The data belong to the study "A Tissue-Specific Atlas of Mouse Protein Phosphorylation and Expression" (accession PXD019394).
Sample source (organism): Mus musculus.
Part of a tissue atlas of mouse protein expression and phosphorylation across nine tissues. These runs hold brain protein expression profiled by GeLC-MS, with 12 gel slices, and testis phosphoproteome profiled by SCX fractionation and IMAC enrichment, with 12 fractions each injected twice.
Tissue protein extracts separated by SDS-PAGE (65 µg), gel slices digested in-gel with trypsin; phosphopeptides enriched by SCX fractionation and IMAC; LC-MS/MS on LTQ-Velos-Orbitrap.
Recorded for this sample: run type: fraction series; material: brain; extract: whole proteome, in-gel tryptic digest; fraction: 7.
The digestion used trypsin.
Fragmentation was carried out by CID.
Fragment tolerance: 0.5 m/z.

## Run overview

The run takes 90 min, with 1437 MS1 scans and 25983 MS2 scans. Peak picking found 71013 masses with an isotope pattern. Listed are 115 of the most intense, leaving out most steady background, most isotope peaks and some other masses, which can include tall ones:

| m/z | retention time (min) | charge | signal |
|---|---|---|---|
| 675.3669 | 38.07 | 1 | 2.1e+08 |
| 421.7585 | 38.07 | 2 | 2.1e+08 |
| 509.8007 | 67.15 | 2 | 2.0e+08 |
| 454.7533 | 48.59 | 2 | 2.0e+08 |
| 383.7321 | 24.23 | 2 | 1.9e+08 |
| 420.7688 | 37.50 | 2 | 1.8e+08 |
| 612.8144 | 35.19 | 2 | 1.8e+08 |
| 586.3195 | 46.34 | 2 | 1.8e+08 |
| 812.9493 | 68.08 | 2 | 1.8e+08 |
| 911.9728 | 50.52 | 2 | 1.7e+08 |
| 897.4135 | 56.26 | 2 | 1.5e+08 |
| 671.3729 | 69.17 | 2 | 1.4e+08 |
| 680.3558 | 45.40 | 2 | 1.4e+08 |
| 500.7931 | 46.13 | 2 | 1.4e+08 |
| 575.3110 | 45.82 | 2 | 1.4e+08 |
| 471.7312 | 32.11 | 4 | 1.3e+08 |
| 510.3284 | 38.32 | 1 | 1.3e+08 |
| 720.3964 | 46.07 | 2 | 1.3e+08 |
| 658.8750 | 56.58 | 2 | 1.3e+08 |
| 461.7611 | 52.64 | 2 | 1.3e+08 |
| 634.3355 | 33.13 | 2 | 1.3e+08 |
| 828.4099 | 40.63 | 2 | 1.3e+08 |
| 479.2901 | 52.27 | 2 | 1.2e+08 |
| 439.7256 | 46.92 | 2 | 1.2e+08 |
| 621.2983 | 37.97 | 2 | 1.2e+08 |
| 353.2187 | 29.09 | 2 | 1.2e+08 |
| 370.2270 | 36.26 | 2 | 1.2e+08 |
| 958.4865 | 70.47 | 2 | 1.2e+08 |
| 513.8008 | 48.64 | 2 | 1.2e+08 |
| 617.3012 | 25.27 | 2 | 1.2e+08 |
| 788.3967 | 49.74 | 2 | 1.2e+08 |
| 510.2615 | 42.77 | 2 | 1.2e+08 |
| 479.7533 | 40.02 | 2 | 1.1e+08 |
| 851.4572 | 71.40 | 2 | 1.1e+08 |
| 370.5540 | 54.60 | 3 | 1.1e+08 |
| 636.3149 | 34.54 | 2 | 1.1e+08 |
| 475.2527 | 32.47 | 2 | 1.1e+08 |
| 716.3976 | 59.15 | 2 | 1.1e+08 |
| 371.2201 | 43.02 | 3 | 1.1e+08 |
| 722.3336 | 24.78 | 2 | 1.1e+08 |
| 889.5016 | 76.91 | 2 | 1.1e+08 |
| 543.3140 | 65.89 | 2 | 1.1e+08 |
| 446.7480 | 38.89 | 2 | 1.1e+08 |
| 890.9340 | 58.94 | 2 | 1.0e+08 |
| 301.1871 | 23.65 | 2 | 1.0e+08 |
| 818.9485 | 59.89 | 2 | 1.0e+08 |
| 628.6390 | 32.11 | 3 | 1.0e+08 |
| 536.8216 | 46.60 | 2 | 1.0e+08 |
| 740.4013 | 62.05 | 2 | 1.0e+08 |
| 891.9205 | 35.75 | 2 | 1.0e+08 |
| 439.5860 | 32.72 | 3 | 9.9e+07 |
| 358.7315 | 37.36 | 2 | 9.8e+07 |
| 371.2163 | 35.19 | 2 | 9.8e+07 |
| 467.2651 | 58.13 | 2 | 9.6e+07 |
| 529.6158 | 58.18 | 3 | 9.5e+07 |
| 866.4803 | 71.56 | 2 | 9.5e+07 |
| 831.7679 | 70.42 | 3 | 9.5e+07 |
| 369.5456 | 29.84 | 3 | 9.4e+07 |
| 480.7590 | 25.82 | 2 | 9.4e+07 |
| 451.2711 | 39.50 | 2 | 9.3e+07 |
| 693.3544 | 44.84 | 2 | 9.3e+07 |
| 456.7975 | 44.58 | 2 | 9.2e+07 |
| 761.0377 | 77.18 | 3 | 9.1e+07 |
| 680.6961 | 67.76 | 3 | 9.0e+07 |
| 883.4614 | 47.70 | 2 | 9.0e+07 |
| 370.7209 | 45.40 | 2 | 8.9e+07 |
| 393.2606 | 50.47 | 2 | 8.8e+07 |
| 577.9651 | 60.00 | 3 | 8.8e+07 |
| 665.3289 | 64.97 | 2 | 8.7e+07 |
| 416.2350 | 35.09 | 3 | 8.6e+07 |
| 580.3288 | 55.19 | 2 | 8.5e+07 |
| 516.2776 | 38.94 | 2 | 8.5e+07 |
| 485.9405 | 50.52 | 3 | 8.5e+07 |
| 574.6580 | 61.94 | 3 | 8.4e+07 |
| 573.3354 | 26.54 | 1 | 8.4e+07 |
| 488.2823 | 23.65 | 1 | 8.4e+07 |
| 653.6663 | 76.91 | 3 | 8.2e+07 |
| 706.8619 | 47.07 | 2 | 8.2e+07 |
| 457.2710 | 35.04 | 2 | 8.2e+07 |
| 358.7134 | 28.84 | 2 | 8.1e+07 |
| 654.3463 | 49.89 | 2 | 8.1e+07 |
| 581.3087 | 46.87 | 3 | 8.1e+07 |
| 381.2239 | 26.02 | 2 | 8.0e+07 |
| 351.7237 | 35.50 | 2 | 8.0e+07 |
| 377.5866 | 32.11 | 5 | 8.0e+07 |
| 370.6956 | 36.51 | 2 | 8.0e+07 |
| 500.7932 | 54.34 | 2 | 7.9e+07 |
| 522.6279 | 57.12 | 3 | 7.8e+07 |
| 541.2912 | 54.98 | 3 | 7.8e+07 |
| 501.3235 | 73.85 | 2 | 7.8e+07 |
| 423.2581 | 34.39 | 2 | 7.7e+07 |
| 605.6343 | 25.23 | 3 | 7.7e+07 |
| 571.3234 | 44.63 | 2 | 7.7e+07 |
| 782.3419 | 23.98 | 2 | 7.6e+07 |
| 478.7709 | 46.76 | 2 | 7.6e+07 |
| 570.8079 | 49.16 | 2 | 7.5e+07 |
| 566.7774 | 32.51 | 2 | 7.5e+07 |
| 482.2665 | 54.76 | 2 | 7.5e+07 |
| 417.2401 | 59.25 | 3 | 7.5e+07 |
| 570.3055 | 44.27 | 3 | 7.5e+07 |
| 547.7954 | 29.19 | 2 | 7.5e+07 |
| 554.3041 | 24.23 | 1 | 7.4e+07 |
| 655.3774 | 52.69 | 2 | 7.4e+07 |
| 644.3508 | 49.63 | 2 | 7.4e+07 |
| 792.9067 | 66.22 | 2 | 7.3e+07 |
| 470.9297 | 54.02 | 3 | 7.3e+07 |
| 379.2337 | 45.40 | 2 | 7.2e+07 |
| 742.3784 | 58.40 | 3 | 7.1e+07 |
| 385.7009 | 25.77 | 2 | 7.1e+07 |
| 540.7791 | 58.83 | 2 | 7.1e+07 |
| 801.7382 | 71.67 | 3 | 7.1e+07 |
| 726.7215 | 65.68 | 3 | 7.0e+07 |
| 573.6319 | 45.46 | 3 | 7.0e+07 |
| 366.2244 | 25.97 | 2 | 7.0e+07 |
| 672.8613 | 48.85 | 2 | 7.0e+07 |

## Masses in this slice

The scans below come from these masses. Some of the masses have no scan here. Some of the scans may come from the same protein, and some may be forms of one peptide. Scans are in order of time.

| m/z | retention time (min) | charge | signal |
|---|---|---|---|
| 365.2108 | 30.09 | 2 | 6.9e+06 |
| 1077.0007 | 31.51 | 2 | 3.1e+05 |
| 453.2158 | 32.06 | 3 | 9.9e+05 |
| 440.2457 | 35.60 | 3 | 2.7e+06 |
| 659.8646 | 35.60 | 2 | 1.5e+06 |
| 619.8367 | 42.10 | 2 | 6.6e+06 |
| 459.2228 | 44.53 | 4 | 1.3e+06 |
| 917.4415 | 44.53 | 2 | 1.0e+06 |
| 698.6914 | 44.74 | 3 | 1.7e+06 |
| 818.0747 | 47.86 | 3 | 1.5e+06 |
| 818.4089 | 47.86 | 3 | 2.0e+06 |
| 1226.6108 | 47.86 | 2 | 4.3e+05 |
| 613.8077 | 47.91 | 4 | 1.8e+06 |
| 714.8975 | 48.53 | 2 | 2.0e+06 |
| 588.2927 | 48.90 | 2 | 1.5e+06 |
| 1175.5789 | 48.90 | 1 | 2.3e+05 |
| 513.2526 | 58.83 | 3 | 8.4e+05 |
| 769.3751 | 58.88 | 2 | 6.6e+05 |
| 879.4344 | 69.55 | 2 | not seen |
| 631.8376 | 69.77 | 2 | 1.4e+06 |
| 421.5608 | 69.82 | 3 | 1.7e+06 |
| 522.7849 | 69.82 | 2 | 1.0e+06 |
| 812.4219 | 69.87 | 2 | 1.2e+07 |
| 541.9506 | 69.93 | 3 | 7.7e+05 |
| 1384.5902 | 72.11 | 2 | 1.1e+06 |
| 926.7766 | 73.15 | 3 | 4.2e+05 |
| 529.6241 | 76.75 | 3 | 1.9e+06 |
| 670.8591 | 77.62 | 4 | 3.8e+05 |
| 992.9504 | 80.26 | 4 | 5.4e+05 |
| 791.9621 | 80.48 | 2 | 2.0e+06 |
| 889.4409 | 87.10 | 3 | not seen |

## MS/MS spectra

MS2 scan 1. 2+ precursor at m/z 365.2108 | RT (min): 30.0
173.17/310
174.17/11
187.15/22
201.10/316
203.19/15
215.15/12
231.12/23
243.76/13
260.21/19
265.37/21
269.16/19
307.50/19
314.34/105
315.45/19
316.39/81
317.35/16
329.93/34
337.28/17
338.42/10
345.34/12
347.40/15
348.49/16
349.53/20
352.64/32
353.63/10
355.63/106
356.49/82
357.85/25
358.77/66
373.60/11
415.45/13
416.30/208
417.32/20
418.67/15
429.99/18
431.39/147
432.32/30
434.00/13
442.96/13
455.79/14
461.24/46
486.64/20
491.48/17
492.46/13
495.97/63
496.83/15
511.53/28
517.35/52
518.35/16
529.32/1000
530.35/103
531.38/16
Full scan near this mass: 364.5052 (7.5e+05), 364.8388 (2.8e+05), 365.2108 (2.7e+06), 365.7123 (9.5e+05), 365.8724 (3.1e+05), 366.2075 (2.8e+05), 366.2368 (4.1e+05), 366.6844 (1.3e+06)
Interpreted peaks:
y4: 416.30
y5: 529.32
y5++: 265.37
b2: 201.10
b3: 314.34
a2: 173.17
y4 M+1: 417.32
y5 M+1: 530.35
Suggested sequence: LSLGDPK (prob. 70%); alternatively none of these (prob. 30%)

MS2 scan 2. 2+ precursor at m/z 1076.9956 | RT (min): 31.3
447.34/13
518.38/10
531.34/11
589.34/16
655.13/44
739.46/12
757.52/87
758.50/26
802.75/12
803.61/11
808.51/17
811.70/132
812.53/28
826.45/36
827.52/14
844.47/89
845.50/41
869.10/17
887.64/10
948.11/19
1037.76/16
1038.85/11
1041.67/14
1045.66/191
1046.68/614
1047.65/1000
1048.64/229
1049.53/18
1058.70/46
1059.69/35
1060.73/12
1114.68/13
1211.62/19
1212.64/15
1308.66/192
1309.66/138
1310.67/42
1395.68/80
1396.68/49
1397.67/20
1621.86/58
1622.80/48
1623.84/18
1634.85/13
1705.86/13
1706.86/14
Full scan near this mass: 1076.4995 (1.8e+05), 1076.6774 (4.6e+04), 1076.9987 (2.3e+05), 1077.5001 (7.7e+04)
Interpreted peaks:
y4: 447.34
y5: 518.38
y6: 589.34
y8: 757.52
y14: 1308.66
y14++: 655.13
y17: 1621.86
y17++: 811.70
b6: 531.34
b9: 844.47
b18: 1634.85
b19: 1705.86
b9-H2O: 826.45
y8 M+1: 758.50
b9-H2O M+1: 827.52
b9 M+1: 845.50
y14 M+1: 1309.66
y17 M+1: 1622.80
b19 M+1: 1706.86
Suggested sequence: ASVASDPESPPGGNEPAAASGQR isolated at M+1 (prob. 15%); alternatively ASVASDPESPPGGNEPAAASGQ[Deamidated]R (prob. 15%); alternatively ASVASDPESPPGGN[Deamidated]EPAAASGQR (prob. 5%); alternatively none of these (prob. 65%)

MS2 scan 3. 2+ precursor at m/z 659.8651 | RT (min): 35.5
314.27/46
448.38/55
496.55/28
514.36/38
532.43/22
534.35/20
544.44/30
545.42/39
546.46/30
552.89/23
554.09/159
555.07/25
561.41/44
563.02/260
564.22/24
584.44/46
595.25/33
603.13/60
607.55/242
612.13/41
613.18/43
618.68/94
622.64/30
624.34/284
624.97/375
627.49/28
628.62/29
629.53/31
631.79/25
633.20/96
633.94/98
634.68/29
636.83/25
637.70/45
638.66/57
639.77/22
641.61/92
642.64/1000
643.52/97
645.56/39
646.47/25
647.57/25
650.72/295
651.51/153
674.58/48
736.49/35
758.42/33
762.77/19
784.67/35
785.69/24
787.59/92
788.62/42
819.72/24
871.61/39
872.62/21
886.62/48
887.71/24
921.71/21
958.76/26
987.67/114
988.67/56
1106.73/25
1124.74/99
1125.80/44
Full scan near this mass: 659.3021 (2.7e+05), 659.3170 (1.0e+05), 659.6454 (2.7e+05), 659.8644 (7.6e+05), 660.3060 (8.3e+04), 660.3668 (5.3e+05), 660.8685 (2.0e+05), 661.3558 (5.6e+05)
Interpreted peaks:
y4: 448.38
y5: 561.41
y7: 787.59
y8: 886.62
y9: 987.67
y10: 1124.74
y10++: 563.02
b5: 532.43
b6: 645.56
b8: 871.61
b9: 958.76
y10-H2O: 1106.73
y10-H2O++: 554.09
b3-H2O: 314.27
b5-H2O: 514.36
b6-H2O: 627.49
prec-H2O++: 650.72
y7 M+1: 788.62
b8 M+1: 872.62
y8 M+1: 887.71
y9 M+1: 988.67
y10 M+1: 1125.80
Suggested sequence: GHHTVLLLSEGR (prob. 99%)

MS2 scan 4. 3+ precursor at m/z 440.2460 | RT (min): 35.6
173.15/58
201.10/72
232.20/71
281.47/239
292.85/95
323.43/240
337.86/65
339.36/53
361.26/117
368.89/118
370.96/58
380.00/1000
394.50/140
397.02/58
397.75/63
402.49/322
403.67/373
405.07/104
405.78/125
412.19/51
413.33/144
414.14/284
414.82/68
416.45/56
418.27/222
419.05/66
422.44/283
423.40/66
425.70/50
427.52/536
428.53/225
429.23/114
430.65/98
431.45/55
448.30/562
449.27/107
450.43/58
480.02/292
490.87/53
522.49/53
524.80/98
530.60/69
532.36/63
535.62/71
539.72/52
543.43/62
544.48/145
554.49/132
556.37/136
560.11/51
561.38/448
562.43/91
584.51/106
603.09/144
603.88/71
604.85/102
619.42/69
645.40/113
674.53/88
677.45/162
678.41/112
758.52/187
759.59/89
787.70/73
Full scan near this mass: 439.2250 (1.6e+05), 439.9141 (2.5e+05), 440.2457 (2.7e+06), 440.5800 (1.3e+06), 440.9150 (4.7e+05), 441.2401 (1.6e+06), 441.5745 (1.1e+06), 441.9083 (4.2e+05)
Same neutral mass as scan 3, at another charge and at about the same time. Shared peaks include scan 3's b5, b6, y4, y5 and y7.
Interpreted peaks:
y2: 232.20
y3: 361.26
y4: 448.30
y5: 561.38
y5++: 281.47
y6: 674.53
y6++: 337.86
y7: 787.70
y7++: 394.50
b5: 532.36
b6: 645.40
b6++: 323.43
b7: 758.52
b7++: 380.00
b9++: 480.02
b10++: 544.48
y5-H2O: 543.43
b8-H2O++: 427.52
y4 M+1: 449.27
y5 M+1: 562.43
b7 M+1: 759.59
Suggested sequence: GHHTVLLLSEGR (prob. 99%)

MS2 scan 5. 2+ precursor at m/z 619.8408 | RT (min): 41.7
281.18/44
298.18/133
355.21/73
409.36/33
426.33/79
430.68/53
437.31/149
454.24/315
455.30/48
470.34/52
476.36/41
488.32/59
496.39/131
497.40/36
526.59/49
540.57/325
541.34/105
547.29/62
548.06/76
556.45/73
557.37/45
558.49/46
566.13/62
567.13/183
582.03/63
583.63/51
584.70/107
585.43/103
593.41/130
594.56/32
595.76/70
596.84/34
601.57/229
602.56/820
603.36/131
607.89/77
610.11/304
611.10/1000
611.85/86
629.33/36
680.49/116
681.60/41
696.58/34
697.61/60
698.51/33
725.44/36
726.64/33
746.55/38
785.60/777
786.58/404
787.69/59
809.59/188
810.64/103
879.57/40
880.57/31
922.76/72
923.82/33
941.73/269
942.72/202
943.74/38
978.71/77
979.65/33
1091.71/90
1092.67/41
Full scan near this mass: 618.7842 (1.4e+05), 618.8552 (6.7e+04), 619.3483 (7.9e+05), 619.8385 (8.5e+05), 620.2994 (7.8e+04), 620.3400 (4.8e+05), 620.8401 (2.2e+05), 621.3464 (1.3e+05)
Interpreted peaks:
y4: 496.39
y6: 680.49
y7: 809.59
y8: 922.76
b6: 558.49
b7: 629.33
b9: 879.57
b10: 978.71
b11: 1091.71
b4-H2O: 298.18
b8-NH3: 725.44
prec-H2O++: 610.11
y4 M+1: 497.40
y6 M+1: 681.60
y7 M+1: 810.64
y8 M+1: 923.82
b10 M+1: 979.65
b11 M+1: 1092.67
Suggested sequence: GSGNLEAIHVIK isolated at M+1 (prob. 35%); alternatively GSGN[Deamidated]LEAIHVIK (prob. 30%); alternatively none of these (prob. 35%)

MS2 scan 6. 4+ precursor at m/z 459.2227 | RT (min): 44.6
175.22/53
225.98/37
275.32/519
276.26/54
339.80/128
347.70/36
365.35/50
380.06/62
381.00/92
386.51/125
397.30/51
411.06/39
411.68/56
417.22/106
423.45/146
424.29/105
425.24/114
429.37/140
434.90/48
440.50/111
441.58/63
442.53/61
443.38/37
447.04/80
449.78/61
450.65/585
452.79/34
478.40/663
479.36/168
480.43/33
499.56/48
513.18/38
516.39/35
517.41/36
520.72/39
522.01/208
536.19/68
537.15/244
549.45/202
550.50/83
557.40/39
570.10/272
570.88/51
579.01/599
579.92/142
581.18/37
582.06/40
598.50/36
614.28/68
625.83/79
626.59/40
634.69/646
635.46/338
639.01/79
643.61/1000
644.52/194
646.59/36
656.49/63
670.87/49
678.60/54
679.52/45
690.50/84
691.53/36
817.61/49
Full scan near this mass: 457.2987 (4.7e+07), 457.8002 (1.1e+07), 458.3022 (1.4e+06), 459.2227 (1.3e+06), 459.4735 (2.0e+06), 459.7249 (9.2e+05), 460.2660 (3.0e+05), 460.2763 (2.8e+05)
Interpreted peaks:
y1: 175.22
y8++: 522.01
y9++: 579.01
y9+++: 386.51
y10++: 643.61
y10+++: 429.37
b5: 549.45
b5++: 275.32
b6++: 339.80
b8++: 440.50
b12-H2O++: 690.50
y7++ or b4: 478.40
b5 M+1: 550.50
Suggested sequence: HLNLAENSSYMHVYR (prob. 99%)

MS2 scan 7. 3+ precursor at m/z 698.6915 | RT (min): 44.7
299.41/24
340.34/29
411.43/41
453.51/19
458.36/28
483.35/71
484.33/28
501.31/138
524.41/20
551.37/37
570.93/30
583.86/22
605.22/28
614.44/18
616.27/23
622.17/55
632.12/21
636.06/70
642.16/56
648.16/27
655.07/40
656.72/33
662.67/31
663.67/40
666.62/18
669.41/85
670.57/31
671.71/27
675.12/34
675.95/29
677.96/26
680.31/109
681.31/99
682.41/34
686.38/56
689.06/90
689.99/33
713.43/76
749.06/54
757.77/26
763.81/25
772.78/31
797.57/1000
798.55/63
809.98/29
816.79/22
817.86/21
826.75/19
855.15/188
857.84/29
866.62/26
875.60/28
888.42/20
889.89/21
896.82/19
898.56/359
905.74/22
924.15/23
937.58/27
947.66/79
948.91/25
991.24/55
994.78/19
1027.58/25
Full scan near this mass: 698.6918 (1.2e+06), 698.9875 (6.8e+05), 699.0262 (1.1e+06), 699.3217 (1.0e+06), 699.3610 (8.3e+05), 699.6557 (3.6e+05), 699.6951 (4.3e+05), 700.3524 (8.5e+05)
Interpreted peaks:
y4: 551.37
y11++: 713.43
y12++: 749.06
y13++: 797.57
y14++: 855.15
y15++: 898.56
y17++: 991.24
b5: 501.31
b7: 669.41
b7 M+1: 670.57
Suggested sequence: LGQSDPAPLQH[Carbamidomethyl]QVDIYQK (prob. 40%); alternatively LGQSDPAPLQHQVD[Carbamidomethyl]IYQK (prob. 30%); alternatively none of these (prob. 30%)

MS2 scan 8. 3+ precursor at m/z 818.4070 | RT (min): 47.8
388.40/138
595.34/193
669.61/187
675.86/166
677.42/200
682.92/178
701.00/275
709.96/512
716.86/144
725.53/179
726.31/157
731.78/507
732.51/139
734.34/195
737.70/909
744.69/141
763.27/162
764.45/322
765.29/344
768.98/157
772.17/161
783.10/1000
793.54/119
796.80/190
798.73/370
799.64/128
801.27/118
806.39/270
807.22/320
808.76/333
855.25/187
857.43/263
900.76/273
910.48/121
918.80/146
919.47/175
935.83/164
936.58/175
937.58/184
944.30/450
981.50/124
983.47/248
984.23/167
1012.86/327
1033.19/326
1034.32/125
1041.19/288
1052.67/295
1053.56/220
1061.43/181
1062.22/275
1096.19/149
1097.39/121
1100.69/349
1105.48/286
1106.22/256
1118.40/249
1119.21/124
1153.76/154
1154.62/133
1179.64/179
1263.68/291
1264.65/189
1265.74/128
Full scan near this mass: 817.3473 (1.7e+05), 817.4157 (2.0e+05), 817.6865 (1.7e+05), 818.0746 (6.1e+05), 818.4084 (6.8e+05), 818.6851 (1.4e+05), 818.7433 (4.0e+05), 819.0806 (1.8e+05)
Interpreted peaks:
y4: 388.40
y10: 1100.69
y11: 1263.68
y12++: 701.00
y14++: 772.17
y17++: 900.76
y18++: 944.30
y19++: 1012.86
y20++: 1041.19
y21++: 1105.48
y21+++: 737.70
b9: 910.48
b10: 981.50
b12++: 595.34
b15++: 798.73
b16++: 855.25
b18++: 983.47
b19++: 1033.19
b20++: 1061.43
b21++: 1118.40
b22++: 1153.76
y8 or y16++: 857.43
b11 or b20-H2O++: 1052.67
y11 M+1: 1264.65
Suggested sequence: LEEGHSSAVAAHYNELQEVGLAK isolated at M+1 (prob. 60%); alternatively LEEGHSSAVAAHYN[Deamidated]ELQEVGLAK (prob. 10%); alternatively none of these (prob. 30%)

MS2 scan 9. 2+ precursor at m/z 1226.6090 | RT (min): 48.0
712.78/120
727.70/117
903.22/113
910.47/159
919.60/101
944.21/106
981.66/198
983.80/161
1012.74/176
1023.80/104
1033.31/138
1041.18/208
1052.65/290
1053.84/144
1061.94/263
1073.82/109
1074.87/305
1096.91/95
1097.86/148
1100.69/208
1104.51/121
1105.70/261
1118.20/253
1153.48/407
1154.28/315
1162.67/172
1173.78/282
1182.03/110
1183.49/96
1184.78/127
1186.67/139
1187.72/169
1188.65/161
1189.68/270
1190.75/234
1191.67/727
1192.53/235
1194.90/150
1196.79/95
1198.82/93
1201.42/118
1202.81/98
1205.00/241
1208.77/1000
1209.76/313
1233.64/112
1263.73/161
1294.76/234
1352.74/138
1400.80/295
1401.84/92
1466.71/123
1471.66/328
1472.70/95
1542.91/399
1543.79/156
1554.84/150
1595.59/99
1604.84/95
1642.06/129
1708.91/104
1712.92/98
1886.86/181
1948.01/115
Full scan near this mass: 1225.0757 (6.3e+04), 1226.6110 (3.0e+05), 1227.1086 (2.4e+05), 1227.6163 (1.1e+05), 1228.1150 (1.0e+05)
Interpreted peaks:
y10: 1100.69
y11: 1263.73
y12: 1400.80
y13: 1471.66
y14: 1542.91
y15: 1642.06
y16: 1712.92
y18++: 944.21
y19++: 1012.74
y20++: 1041.18
y21++: 1105.70
b9: 910.47
b10: 981.66
b11: 1052.65
b12: 1189.68
b13: 1352.74
b14: 1466.71
b16: 1708.91
b18-H2O: 1948.01
b11 M+1: 1053.84
b12 M+1: 1190.75
y12 M+1: 1401.84
y13 M+1: 1472.70
y14 M+1: 1543.79
Suggested sequence: LEEGHSSAVAAHYNELQEVGLAK (prob. 99%)

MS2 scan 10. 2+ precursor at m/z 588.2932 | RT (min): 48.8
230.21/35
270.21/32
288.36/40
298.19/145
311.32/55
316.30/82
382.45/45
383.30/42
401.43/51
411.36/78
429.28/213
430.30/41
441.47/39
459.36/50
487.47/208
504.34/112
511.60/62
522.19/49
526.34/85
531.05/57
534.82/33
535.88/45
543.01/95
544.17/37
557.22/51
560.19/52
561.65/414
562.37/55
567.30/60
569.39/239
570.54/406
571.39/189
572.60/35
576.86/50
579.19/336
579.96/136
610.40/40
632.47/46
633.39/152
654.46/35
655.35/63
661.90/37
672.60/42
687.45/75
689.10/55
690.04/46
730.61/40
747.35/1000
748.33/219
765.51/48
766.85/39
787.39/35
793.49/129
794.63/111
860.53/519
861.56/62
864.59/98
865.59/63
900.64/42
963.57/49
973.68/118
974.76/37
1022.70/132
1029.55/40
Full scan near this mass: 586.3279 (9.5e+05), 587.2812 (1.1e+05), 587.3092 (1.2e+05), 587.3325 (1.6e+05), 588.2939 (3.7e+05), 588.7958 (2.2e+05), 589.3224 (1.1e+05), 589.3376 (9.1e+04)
Interpreted peaks:
y4: 504.34
y5: 633.39
y6: 747.35
y7: 860.53
y8: 973.68
y8++: 487.47
b3: 316.30
b4: 429.28
b7: 787.39
b8: 900.64
b9: 1029.55
b3-H2O: 298.19
b4-H2O: 411.36
b5-NH3: 526.34
b6-H2O: 654.46
b6-NH3: 655.35
prec-H2O++: 579.19
b4 M+1: 430.30
y6 M+1: 748.33
y7 M+1: 861.56
y8 M+1: 974.76
Suggested sequence: N[Deamidated]SLLNEDLEK (prob. 98%)

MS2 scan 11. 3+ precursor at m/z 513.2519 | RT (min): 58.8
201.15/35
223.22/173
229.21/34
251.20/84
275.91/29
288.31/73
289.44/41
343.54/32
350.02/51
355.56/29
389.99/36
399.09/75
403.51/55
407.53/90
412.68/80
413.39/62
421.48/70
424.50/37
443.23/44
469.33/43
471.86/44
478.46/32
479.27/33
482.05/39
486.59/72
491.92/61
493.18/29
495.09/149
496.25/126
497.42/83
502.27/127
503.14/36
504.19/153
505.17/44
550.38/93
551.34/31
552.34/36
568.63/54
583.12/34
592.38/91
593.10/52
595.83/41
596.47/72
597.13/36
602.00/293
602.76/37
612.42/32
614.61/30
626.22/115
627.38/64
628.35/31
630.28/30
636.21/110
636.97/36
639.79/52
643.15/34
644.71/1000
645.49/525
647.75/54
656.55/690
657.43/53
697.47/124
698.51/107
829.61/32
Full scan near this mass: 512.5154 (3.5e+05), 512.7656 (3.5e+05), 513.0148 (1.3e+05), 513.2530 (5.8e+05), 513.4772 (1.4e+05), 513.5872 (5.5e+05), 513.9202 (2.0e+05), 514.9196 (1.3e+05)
Interpreted peaks:
y2: 288.31
y4: 550.38
y5: 697.47
y10++: 644.71
b2: 251.20
b8++: 495.09
b10++: 626.22
a2: 223.22
y4 M+1: 551.34
Suggested sequence: SYPHEVQFFDLR (prob. 99%)

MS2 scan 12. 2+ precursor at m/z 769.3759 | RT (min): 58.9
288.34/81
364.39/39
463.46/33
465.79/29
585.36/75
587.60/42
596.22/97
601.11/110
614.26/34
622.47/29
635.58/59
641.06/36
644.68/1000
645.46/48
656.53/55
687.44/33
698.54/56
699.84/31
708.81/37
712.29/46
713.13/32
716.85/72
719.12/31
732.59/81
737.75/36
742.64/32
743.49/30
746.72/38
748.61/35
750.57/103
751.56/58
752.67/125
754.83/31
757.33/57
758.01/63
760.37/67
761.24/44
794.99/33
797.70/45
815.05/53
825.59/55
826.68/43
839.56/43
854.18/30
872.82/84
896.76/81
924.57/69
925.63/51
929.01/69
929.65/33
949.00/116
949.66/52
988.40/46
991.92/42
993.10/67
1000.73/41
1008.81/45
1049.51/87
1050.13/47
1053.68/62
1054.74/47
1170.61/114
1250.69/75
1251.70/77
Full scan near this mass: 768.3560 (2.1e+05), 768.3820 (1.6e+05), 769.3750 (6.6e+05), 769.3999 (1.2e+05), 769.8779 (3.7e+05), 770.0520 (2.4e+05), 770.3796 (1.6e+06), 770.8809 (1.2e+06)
Interpreted peaks:
y2: 288.34
y6: 825.59
y7: 924.57
y8: 1053.68
y10++: 644.68
b5: 614.26
b10: 1250.69
b5-H2O or y9++: 596.22
y7 M+1: 925.63
y8 M+1: 1054.74
Suggested sequence: SYPHEVQFFDLR (prob. 98%)

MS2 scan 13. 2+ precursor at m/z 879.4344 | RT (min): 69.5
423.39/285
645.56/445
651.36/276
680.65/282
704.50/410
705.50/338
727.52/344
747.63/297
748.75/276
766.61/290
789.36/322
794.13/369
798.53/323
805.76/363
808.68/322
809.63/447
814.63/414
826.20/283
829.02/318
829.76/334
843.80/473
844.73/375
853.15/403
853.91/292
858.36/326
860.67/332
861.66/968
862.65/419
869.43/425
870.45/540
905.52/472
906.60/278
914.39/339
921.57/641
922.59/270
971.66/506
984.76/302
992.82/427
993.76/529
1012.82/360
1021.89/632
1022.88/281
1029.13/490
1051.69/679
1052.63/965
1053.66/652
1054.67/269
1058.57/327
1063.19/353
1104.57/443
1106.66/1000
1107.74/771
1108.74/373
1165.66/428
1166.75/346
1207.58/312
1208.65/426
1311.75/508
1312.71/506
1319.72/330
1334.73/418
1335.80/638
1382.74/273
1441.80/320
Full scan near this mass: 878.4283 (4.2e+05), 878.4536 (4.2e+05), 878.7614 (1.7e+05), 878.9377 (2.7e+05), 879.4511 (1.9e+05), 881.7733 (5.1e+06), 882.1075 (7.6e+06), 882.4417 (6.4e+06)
Interpreted peaks:
y5: 680.65
y6: 808.68
y7: 921.57
y8: 992.82
y9: 1106.66
y11: 1334.73
b3: 423.39
b5: 651.36
b11: 1319.72
y7 M+1: 922.59
y9 M+1: 1107.74
Suggested sequence: C[Carbamidomethyl]YVDINALQELYQK isolated at M+1 (prob. 99%)

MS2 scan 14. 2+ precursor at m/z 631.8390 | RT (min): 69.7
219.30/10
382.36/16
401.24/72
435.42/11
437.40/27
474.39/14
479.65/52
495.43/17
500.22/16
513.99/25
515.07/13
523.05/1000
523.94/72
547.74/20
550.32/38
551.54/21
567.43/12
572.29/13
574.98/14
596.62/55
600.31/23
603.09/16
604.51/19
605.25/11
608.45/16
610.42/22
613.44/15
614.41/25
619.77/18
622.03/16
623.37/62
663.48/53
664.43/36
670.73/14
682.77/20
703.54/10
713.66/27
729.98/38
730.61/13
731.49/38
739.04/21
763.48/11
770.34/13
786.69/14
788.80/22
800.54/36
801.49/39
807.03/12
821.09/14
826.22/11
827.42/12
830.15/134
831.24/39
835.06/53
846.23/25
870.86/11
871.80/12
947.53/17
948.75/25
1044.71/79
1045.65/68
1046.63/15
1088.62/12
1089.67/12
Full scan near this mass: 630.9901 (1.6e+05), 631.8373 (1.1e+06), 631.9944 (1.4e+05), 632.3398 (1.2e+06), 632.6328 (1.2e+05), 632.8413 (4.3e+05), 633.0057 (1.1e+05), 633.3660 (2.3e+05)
Interpreted peaks:
y3: 437.40
y4: 550.32
y5: 663.48
y6: 800.54
y8: 1044.71
y8++: 523.05
y9++: 596.62
b5: 600.31
b6: 713.66
Suggested sequence: AFPFHIIFDR (prob. 99%)

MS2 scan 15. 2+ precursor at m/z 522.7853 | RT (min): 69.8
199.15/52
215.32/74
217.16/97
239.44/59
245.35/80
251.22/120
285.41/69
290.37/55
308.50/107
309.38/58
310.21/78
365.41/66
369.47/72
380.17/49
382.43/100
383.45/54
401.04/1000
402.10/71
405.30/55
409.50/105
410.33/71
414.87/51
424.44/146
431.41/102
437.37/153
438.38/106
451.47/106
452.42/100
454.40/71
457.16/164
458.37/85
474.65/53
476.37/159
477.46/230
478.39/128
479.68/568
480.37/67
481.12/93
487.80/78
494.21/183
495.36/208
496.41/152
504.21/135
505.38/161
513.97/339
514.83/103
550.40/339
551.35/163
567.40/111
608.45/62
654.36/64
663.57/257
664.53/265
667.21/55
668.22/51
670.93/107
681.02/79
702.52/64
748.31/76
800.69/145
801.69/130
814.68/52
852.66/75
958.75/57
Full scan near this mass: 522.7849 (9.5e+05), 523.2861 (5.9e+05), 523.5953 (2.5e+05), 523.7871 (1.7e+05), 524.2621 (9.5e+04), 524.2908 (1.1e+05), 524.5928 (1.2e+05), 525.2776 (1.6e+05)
Compared with scan 14, the neutral mass is about 218.11 Da lighter. Recurring here: that scan's y3, y4, y5 and y6. Shifted by that mass: scan 14's b5 to 382.43 (b3 here), b6 to 495.36 (b4 here).
Interpreted peaks:
y2: 290.37
y3: 437.37
y4: 550.40
y5: 663.57
y6: 800.69
y6++: 401.04
b2: 245.35
b3: 382.43
b4: 495.36
b5: 608.45
b4-H2O: 477.46
b7-H2O: 852.66
prec-H2O++: 513.97
y4 M+1: 551.35
Suggested sequence: PFHIIFDR (prob. 99%)

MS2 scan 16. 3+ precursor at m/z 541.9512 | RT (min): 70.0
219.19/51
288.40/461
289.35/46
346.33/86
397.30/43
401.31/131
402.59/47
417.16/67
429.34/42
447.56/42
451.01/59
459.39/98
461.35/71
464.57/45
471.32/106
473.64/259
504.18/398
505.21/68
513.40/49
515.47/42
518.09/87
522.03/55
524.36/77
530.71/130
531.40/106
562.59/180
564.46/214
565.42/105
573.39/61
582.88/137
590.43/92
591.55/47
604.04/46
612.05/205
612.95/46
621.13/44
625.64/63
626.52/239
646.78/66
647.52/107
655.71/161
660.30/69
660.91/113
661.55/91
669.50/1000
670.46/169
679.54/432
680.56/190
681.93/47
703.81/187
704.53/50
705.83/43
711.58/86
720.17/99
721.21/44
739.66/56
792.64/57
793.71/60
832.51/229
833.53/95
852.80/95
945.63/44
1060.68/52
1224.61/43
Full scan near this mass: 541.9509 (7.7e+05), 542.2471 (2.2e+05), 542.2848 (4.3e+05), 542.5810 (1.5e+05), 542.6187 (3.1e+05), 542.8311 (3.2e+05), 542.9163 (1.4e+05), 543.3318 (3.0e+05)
Interpreted peaks:
y2: 288.40
y3: 401.31
y4: 564.46
y5: 679.54
y6: 792.64
y8++: 518.09
y11++: 703.81
b2: 219.19
b4: 461.35
b5: 590.43
b6: 704.53
b7: 832.51
b8: 945.63
b8++: 473.64
b9: 1060.68
b9++: 530.71
y5-H2O: 661.55
b9-H2O++: 522.03
y4 M+1: 565.42
b5 M+1: 591.55
y5 M+1: 680.56
b7 M+1: 833.53
Suggested sequence: AFLEENQLDYIIR (prob. 99%)

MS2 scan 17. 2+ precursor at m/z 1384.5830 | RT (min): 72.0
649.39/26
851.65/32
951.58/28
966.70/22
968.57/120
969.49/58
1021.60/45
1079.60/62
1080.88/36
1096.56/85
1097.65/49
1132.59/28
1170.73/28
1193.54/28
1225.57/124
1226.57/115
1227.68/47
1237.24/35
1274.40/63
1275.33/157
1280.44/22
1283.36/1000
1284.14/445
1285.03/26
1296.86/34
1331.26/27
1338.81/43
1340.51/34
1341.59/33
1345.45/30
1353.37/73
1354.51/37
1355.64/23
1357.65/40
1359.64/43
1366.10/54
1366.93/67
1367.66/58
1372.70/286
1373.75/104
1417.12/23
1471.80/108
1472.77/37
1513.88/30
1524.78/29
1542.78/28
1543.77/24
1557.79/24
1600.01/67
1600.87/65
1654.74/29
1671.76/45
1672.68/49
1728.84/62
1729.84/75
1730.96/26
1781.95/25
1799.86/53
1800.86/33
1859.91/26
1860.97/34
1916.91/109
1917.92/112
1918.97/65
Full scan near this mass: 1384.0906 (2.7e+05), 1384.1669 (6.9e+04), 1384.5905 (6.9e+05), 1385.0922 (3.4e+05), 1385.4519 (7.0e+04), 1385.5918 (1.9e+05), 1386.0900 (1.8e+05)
Interpreted peaks:
y7: 968.57
y8: 1096.56
y9: 1225.57
y10: 1372.70
y11: 1471.80
y13: 1728.84
y14: 1859.91
y15: 1916.91
y18++: 1170.73
y20++: 1283.36
b13: 1542.78
b14: 1671.76
b15: 1799.86
y8-NH3: 1079.60
b9-H2O: 1021.60
b13-H2O: 1524.78
b14-NH3: 1654.74
b15-H2O: 1781.95
a12: 1367.66
y7 M+1: 969.49
y8 M+1: 1097.65
y9 M+1: 1226.57
y10 M+1: 1373.75
y11 M+1: 1472.77
b13 M+1: 1543.77
b14 M+1: 1672.68
y13 M+1: 1729.84
b15 M+1: 1800.86
y14 M+1: 1860.97
y15 M+1: 1917.92
Suggested sequence: TTPQYMEGMEQVFEQC[Carbamidomethyl]QQFEEK isolated at M+1 (prob. 70%); alternatively TTPQYMEGMEQ[Deamidated]VFEQC[Carbamidomethyl]QQFEEK (prob. 10%); alternatively none of these (prob. 20%)

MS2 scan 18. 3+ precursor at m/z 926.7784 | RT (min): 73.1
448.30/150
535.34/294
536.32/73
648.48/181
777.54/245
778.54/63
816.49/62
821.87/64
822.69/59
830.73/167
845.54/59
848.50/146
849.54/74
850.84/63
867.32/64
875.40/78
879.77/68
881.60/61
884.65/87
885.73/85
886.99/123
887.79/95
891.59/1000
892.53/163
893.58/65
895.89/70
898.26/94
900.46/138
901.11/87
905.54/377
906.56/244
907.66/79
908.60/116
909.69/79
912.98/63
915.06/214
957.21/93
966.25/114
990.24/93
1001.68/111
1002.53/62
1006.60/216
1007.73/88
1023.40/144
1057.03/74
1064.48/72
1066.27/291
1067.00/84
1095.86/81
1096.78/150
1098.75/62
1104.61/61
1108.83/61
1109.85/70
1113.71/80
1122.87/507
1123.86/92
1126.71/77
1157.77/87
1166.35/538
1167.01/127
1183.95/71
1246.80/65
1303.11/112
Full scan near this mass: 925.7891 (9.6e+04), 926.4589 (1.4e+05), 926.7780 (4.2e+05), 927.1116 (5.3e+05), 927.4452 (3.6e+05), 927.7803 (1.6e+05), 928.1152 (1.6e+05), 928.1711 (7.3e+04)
Interpreted peaks:
y3: 448.30
y4: 535.34
y5: 648.48
y6: 777.54
y7: 848.50
y8: 905.54
y9: 1006.60
y15++: 891.59
b8: 884.65
b10: 1126.71
b14++: 830.73
b15++: 886.99
b17++: 966.25
b18++: 1001.68
b19++: 1066.27
b20++: 1122.87
b21++: 1166.35
b17-H2O++: 957.21
b19-H2O++: 1057.03
b20-H2O++: 1113.71
y4 M+1: 536.32
y6 M+1: 778.54
y7 M+1: 849.54
y8 M+1: 906.56
y9 M+1: 1007.73
Suggested sequence: EGLLDVEKLEC[Carbamidomethyl]EDELTGAEISC[Carbamidomethyl]LR (prob. 99%)

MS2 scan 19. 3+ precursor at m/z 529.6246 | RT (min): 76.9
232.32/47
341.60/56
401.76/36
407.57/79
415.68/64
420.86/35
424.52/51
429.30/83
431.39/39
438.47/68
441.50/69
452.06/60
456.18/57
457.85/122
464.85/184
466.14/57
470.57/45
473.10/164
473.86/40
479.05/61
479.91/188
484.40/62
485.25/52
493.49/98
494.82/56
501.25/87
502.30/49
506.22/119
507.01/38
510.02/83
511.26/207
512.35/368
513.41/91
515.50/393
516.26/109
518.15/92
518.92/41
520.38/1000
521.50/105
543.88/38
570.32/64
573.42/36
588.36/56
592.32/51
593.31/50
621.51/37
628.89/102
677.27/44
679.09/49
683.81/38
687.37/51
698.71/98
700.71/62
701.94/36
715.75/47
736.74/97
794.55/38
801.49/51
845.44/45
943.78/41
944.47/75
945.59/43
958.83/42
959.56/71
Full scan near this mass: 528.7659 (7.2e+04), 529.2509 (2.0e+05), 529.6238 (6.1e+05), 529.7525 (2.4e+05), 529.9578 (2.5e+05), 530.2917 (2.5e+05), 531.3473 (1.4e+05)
Interpreted peaks:
y5: 515.50
b12++: 621.51
Suggested sequence: GNGMRIAEELVAVAR isolated at M+1 (prob. 50%); alternatively VVMLLTAGGGGGAGGGRR isolated at M+1 (prob. 5%); alternatively none of these (prob. 45%)

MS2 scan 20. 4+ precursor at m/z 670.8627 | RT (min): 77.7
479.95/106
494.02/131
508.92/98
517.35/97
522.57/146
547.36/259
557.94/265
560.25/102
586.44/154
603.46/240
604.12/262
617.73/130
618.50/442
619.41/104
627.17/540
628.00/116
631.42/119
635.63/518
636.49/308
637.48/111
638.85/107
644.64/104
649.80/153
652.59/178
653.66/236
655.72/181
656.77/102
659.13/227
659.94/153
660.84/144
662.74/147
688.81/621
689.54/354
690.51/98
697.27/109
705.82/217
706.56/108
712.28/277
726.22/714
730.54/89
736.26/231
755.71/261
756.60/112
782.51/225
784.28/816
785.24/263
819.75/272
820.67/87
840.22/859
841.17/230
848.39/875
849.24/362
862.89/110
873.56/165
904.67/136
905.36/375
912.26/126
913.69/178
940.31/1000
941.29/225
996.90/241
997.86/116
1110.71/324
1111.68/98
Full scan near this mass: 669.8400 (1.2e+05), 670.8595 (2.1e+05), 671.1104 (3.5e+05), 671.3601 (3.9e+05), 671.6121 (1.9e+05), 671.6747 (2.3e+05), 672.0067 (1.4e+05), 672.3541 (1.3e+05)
Interpreted peaks:
y5: 547.36
y6: 618.50
y7: 689.54
y14++: 755.71
y15++: 784.28
y16++: 819.75
y17++: 848.39
b9++: 494.02
b10++: 522.57
b11++: 557.94
b12++: 586.44
b16++: 840.22
b18++: 940.31
b19++: 996.90
b20+++: 688.81
b18+++ or b13-H2O++: 627.17
y9 or b8: 873.56
y18++ or b17++: 904.67
y6 M+1: 619.41
y7 M+1: 690.51
Suggested sequence: SKDDQVTVIGAGVTLH[Carbamidomethyl]EALAAAESLK (prob. 50%); alternatively SKDDQVTVIGAGVTLHE[Carbamidomethyl]ALAAAESLK (prob. 15%); alternatively none of these (prob. 35%)

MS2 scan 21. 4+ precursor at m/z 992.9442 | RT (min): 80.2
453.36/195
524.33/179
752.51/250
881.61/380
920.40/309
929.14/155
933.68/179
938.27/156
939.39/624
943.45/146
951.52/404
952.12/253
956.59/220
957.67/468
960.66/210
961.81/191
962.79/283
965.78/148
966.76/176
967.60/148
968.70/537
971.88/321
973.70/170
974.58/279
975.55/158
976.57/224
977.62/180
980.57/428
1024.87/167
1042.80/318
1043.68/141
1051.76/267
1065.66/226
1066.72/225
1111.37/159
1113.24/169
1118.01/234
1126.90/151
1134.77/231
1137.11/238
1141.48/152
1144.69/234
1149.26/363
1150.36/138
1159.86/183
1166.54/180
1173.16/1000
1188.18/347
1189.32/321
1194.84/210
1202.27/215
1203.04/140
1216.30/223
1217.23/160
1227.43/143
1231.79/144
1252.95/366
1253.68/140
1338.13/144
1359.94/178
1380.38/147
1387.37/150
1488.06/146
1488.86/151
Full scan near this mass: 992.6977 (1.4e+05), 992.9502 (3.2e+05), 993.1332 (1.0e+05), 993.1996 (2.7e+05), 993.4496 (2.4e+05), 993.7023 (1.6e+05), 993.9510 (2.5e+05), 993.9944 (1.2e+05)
Interpreted peaks:
y3: 453.36
y4: 524.33
y6: 752.51
y7: 881.61
y9: 1065.66
y27+++: 980.57
b18++: 951.52
b20++: 1051.76
b23++: 1202.27
b27++: 1387.37
y8-H2O: 976.57
b20-H2O++: 1042.80
b11 or b22++: 1144.69
Suggested sequence: MAAISESNINLC[Carbamidomethyl]GSHC[Carbamidomethyl]GVSIGEDGPSQ[Deamidated]MALEDLAMFR (prob. 30%); alternatively MAAISESNINLC[Carbamidomethyl]GSHC[Carbamidomethyl]GVSIGEDGPSQMALEDLAMFR isolated at M+1 (prob. 25%); alternatively MAAISESNIN[Deamidated]LC[Carbamidomethyl]GSHC[Carbamidomethyl]GVSIGEDGPSQMALEDLAMFR (prob. 15%); alternatively MAAISESN[Deamidated]INLC[Carbamidomethyl]GSHC[Carbamidomethyl]GVSIGEDGPSQMALEDLAMFR (prob. 15%); alternatively none of these (prob. 15%)

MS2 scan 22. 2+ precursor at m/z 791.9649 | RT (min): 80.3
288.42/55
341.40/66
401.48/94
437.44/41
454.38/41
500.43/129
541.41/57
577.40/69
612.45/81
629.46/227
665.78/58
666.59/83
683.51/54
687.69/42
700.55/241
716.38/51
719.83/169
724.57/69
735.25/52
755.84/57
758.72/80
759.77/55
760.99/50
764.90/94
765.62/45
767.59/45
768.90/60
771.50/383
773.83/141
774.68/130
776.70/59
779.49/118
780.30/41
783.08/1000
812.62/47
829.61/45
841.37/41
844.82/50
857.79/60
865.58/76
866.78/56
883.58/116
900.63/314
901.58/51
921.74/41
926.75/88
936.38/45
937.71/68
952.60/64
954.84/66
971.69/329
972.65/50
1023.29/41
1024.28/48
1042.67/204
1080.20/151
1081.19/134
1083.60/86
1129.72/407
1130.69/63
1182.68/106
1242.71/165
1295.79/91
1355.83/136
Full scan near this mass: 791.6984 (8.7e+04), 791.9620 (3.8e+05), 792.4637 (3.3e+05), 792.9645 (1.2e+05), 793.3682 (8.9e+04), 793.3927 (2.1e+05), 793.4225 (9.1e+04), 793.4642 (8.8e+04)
Interpreted peaks:
y3: 401.48
y4: 500.43
y5: 629.46
y6: 700.55
y7: 771.50
y8: 900.63
y9: 971.69
y10: 1042.67
y11: 1129.72
y12: 1242.71
y13: 1355.83
b3: 341.40
b4: 454.38
b5: 541.41
b6: 612.45
b8: 812.62
b9: 883.58
b11: 1083.60
b12: 1182.68
b13: 1295.79
b4-NH3: 437.44
b9-H2O: 865.58
b10-NH3: 937.71
prec-H2O++: 783.08
y8 M+1: 901.58
y9 M+1: 972.65
y11 M+1: 1130.69
Suggested sequence: QVLLSAAEAAEVILR (prob. 99%)

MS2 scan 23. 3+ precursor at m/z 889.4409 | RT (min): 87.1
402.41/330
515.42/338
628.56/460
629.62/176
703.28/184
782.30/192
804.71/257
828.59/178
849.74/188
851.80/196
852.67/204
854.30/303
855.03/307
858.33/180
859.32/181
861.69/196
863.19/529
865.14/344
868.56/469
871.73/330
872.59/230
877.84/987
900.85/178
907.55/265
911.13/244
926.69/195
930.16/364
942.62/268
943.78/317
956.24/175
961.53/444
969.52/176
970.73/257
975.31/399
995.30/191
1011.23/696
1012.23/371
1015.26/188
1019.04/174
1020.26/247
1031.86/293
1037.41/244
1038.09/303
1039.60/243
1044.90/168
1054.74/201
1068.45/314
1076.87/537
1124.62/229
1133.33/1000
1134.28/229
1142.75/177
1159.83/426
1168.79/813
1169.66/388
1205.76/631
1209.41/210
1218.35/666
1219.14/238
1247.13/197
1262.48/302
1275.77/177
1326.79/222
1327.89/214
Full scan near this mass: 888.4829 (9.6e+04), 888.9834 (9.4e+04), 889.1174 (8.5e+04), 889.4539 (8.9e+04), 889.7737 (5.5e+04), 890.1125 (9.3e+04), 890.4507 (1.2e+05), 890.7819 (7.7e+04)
Interpreted peaks:
y4: 402.41
y5: 515.42
y6: 628.56
y8: 828.59
y9: 942.62
y12: 1275.77
b12: 1262.48
b16++: 863.19
b18++: 970.73
b19++: 1020.26
b20++: 1076.87
b21++: 1133.33
b22++: 1168.79
b23++: 1218.35
b17-H2O++: 911.13
b18-H2O++: 961.53
b19-H2O++: 1011.23
b22-H2O++: 1159.83
b23-H2O++: 1209.41
b7 or y13++: 703.28
y6 M+1: 629.62
Suggested sequence: VTAQSTN[Deamidated]SEETIEGEFNTVLLAVGR (prob. 70%); alternatively VTAQ[Deamidated]STNSEETIEGEFNTVLLAVGR (prob. 10%); alternatively VTAQSTNSEETIEGEFN[Deamidated]TVLLAVGR (prob. 5%); alternatively none of these (prob. 15%)

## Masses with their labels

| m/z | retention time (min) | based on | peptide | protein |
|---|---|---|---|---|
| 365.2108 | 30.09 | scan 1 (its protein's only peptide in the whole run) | LSLGDPK (uncertain) | Irs1, if the peptide is right (rests on one peptide) |
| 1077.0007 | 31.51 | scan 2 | ASVASDPESPPGGNEPAAASGQR isolated at M+1 (only a guess) | Rnmt, if the peptide is right |
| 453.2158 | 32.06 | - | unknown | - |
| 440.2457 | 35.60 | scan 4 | GHHTVLLLSEGR | Ugt8 |
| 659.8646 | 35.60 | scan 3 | GHHTVLLLSEGR | Ugt8 |
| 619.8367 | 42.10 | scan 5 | GSGNLEAIHVIK isolated at M+1 (only a guess) | Cct2, if the peptide is right |
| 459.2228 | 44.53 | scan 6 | HLNLAENSSYMHVYR | Pacsin1 |
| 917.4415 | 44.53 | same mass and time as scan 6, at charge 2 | HLNLAENSSYMHVYR | Pacsin1 |
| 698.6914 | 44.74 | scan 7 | LGQSDPAPLQH[Carbamidomethyl]QVDIYQK (only a guess) | Tkt, if the peptide is right |
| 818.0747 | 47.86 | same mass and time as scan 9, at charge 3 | LEEGHSSAVAAHYNELQEVGLAK | Rnmt |
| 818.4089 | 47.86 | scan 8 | LEEGHSSAVAAHYNELQEVGLAK isolated at M+1 (uncertain) | Rnmt, if the peptide is right |
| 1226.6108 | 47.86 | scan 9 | LEEGHSSAVAAHYNELQEVGLAK | Rnmt |
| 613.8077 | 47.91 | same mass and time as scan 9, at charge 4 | LEEGHSSAVAAHYNELQEVGLAK | Rnmt |
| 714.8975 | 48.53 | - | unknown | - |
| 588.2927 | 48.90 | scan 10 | N[Deamidated]SLLNEDLEK | Pacsin1 |
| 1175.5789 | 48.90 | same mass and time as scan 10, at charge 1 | N[Deamidated]SLLNEDLEK | Pacsin1 |
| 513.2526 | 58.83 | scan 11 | SYPHEVQFFDLR | Ric8a |
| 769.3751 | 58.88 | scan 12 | SYPHEVQFFDLR | Ric8a |
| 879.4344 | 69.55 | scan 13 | C[Carbamidomethyl]YVDINALQELYQK isolated at M+1 | Ttc39c |
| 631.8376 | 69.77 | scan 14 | AFPFHIIFDR | Gucy1b1 |
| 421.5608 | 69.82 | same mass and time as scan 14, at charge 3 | AFPFHIIFDR | Gucy1b1 |
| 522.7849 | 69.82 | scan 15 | PFHIIFDR | Gucy1b1 |
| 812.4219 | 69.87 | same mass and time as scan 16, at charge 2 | AFLEENQLDYIIR | Ppp5c |
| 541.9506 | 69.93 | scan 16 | AFLEENQLDYIIR | Ppp5c |
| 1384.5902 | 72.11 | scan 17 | TTPQYMEGMEQVFEQC[Carbamidomethyl]QQFEEK isolated at M+1 (modification uncertain) | Pacsin1 |
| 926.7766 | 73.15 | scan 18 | EGLLDVEKLEC[Carbamidomethyl]EDELTGAEISC[Carbamidomethyl]LR | Gucy1b1 |
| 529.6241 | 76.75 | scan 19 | GNGMRIAEELVAVAR isolated at M+1 (uncertain) | Ppm1f, if the peptide is right |
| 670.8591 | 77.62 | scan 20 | SKDDQVTVIGAGVTLH[Carbamidomethyl]EALAAAESLK (uncertain) | Tkt, if the peptide is right |
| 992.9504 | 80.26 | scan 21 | MAAISESNINLC[Carbamidomethyl]GSHC[Carbamidomethyl]GVSIGEDGPSQ[Deamidated]MALEDLAMFR (only a guess) | Tkt, if the peptide is right |
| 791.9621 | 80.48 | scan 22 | QVLLSAAEAAEVILR | Cct2 |
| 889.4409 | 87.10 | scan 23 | VTAQSTN[Deamidated]SEETIEGEFNTVLLAVGR (site uncertain) | Txnrd1 |

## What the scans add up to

- Scans 6, 10 and 17: 3 peptides of Protein kinase C and casein kinase substrate in neurons protein 1 (Pacsin1, Q61644). These scans cover residues 100-109, 216-237 and 252-266 of its 441 residues.
- Scans 14, 15 and 18: 3 peptides of Guanylate cyclase soluble subunit beta-1 (Gucy1b1, O54865). These scans cover residues 216-225 and 282-305 of its 620 residues.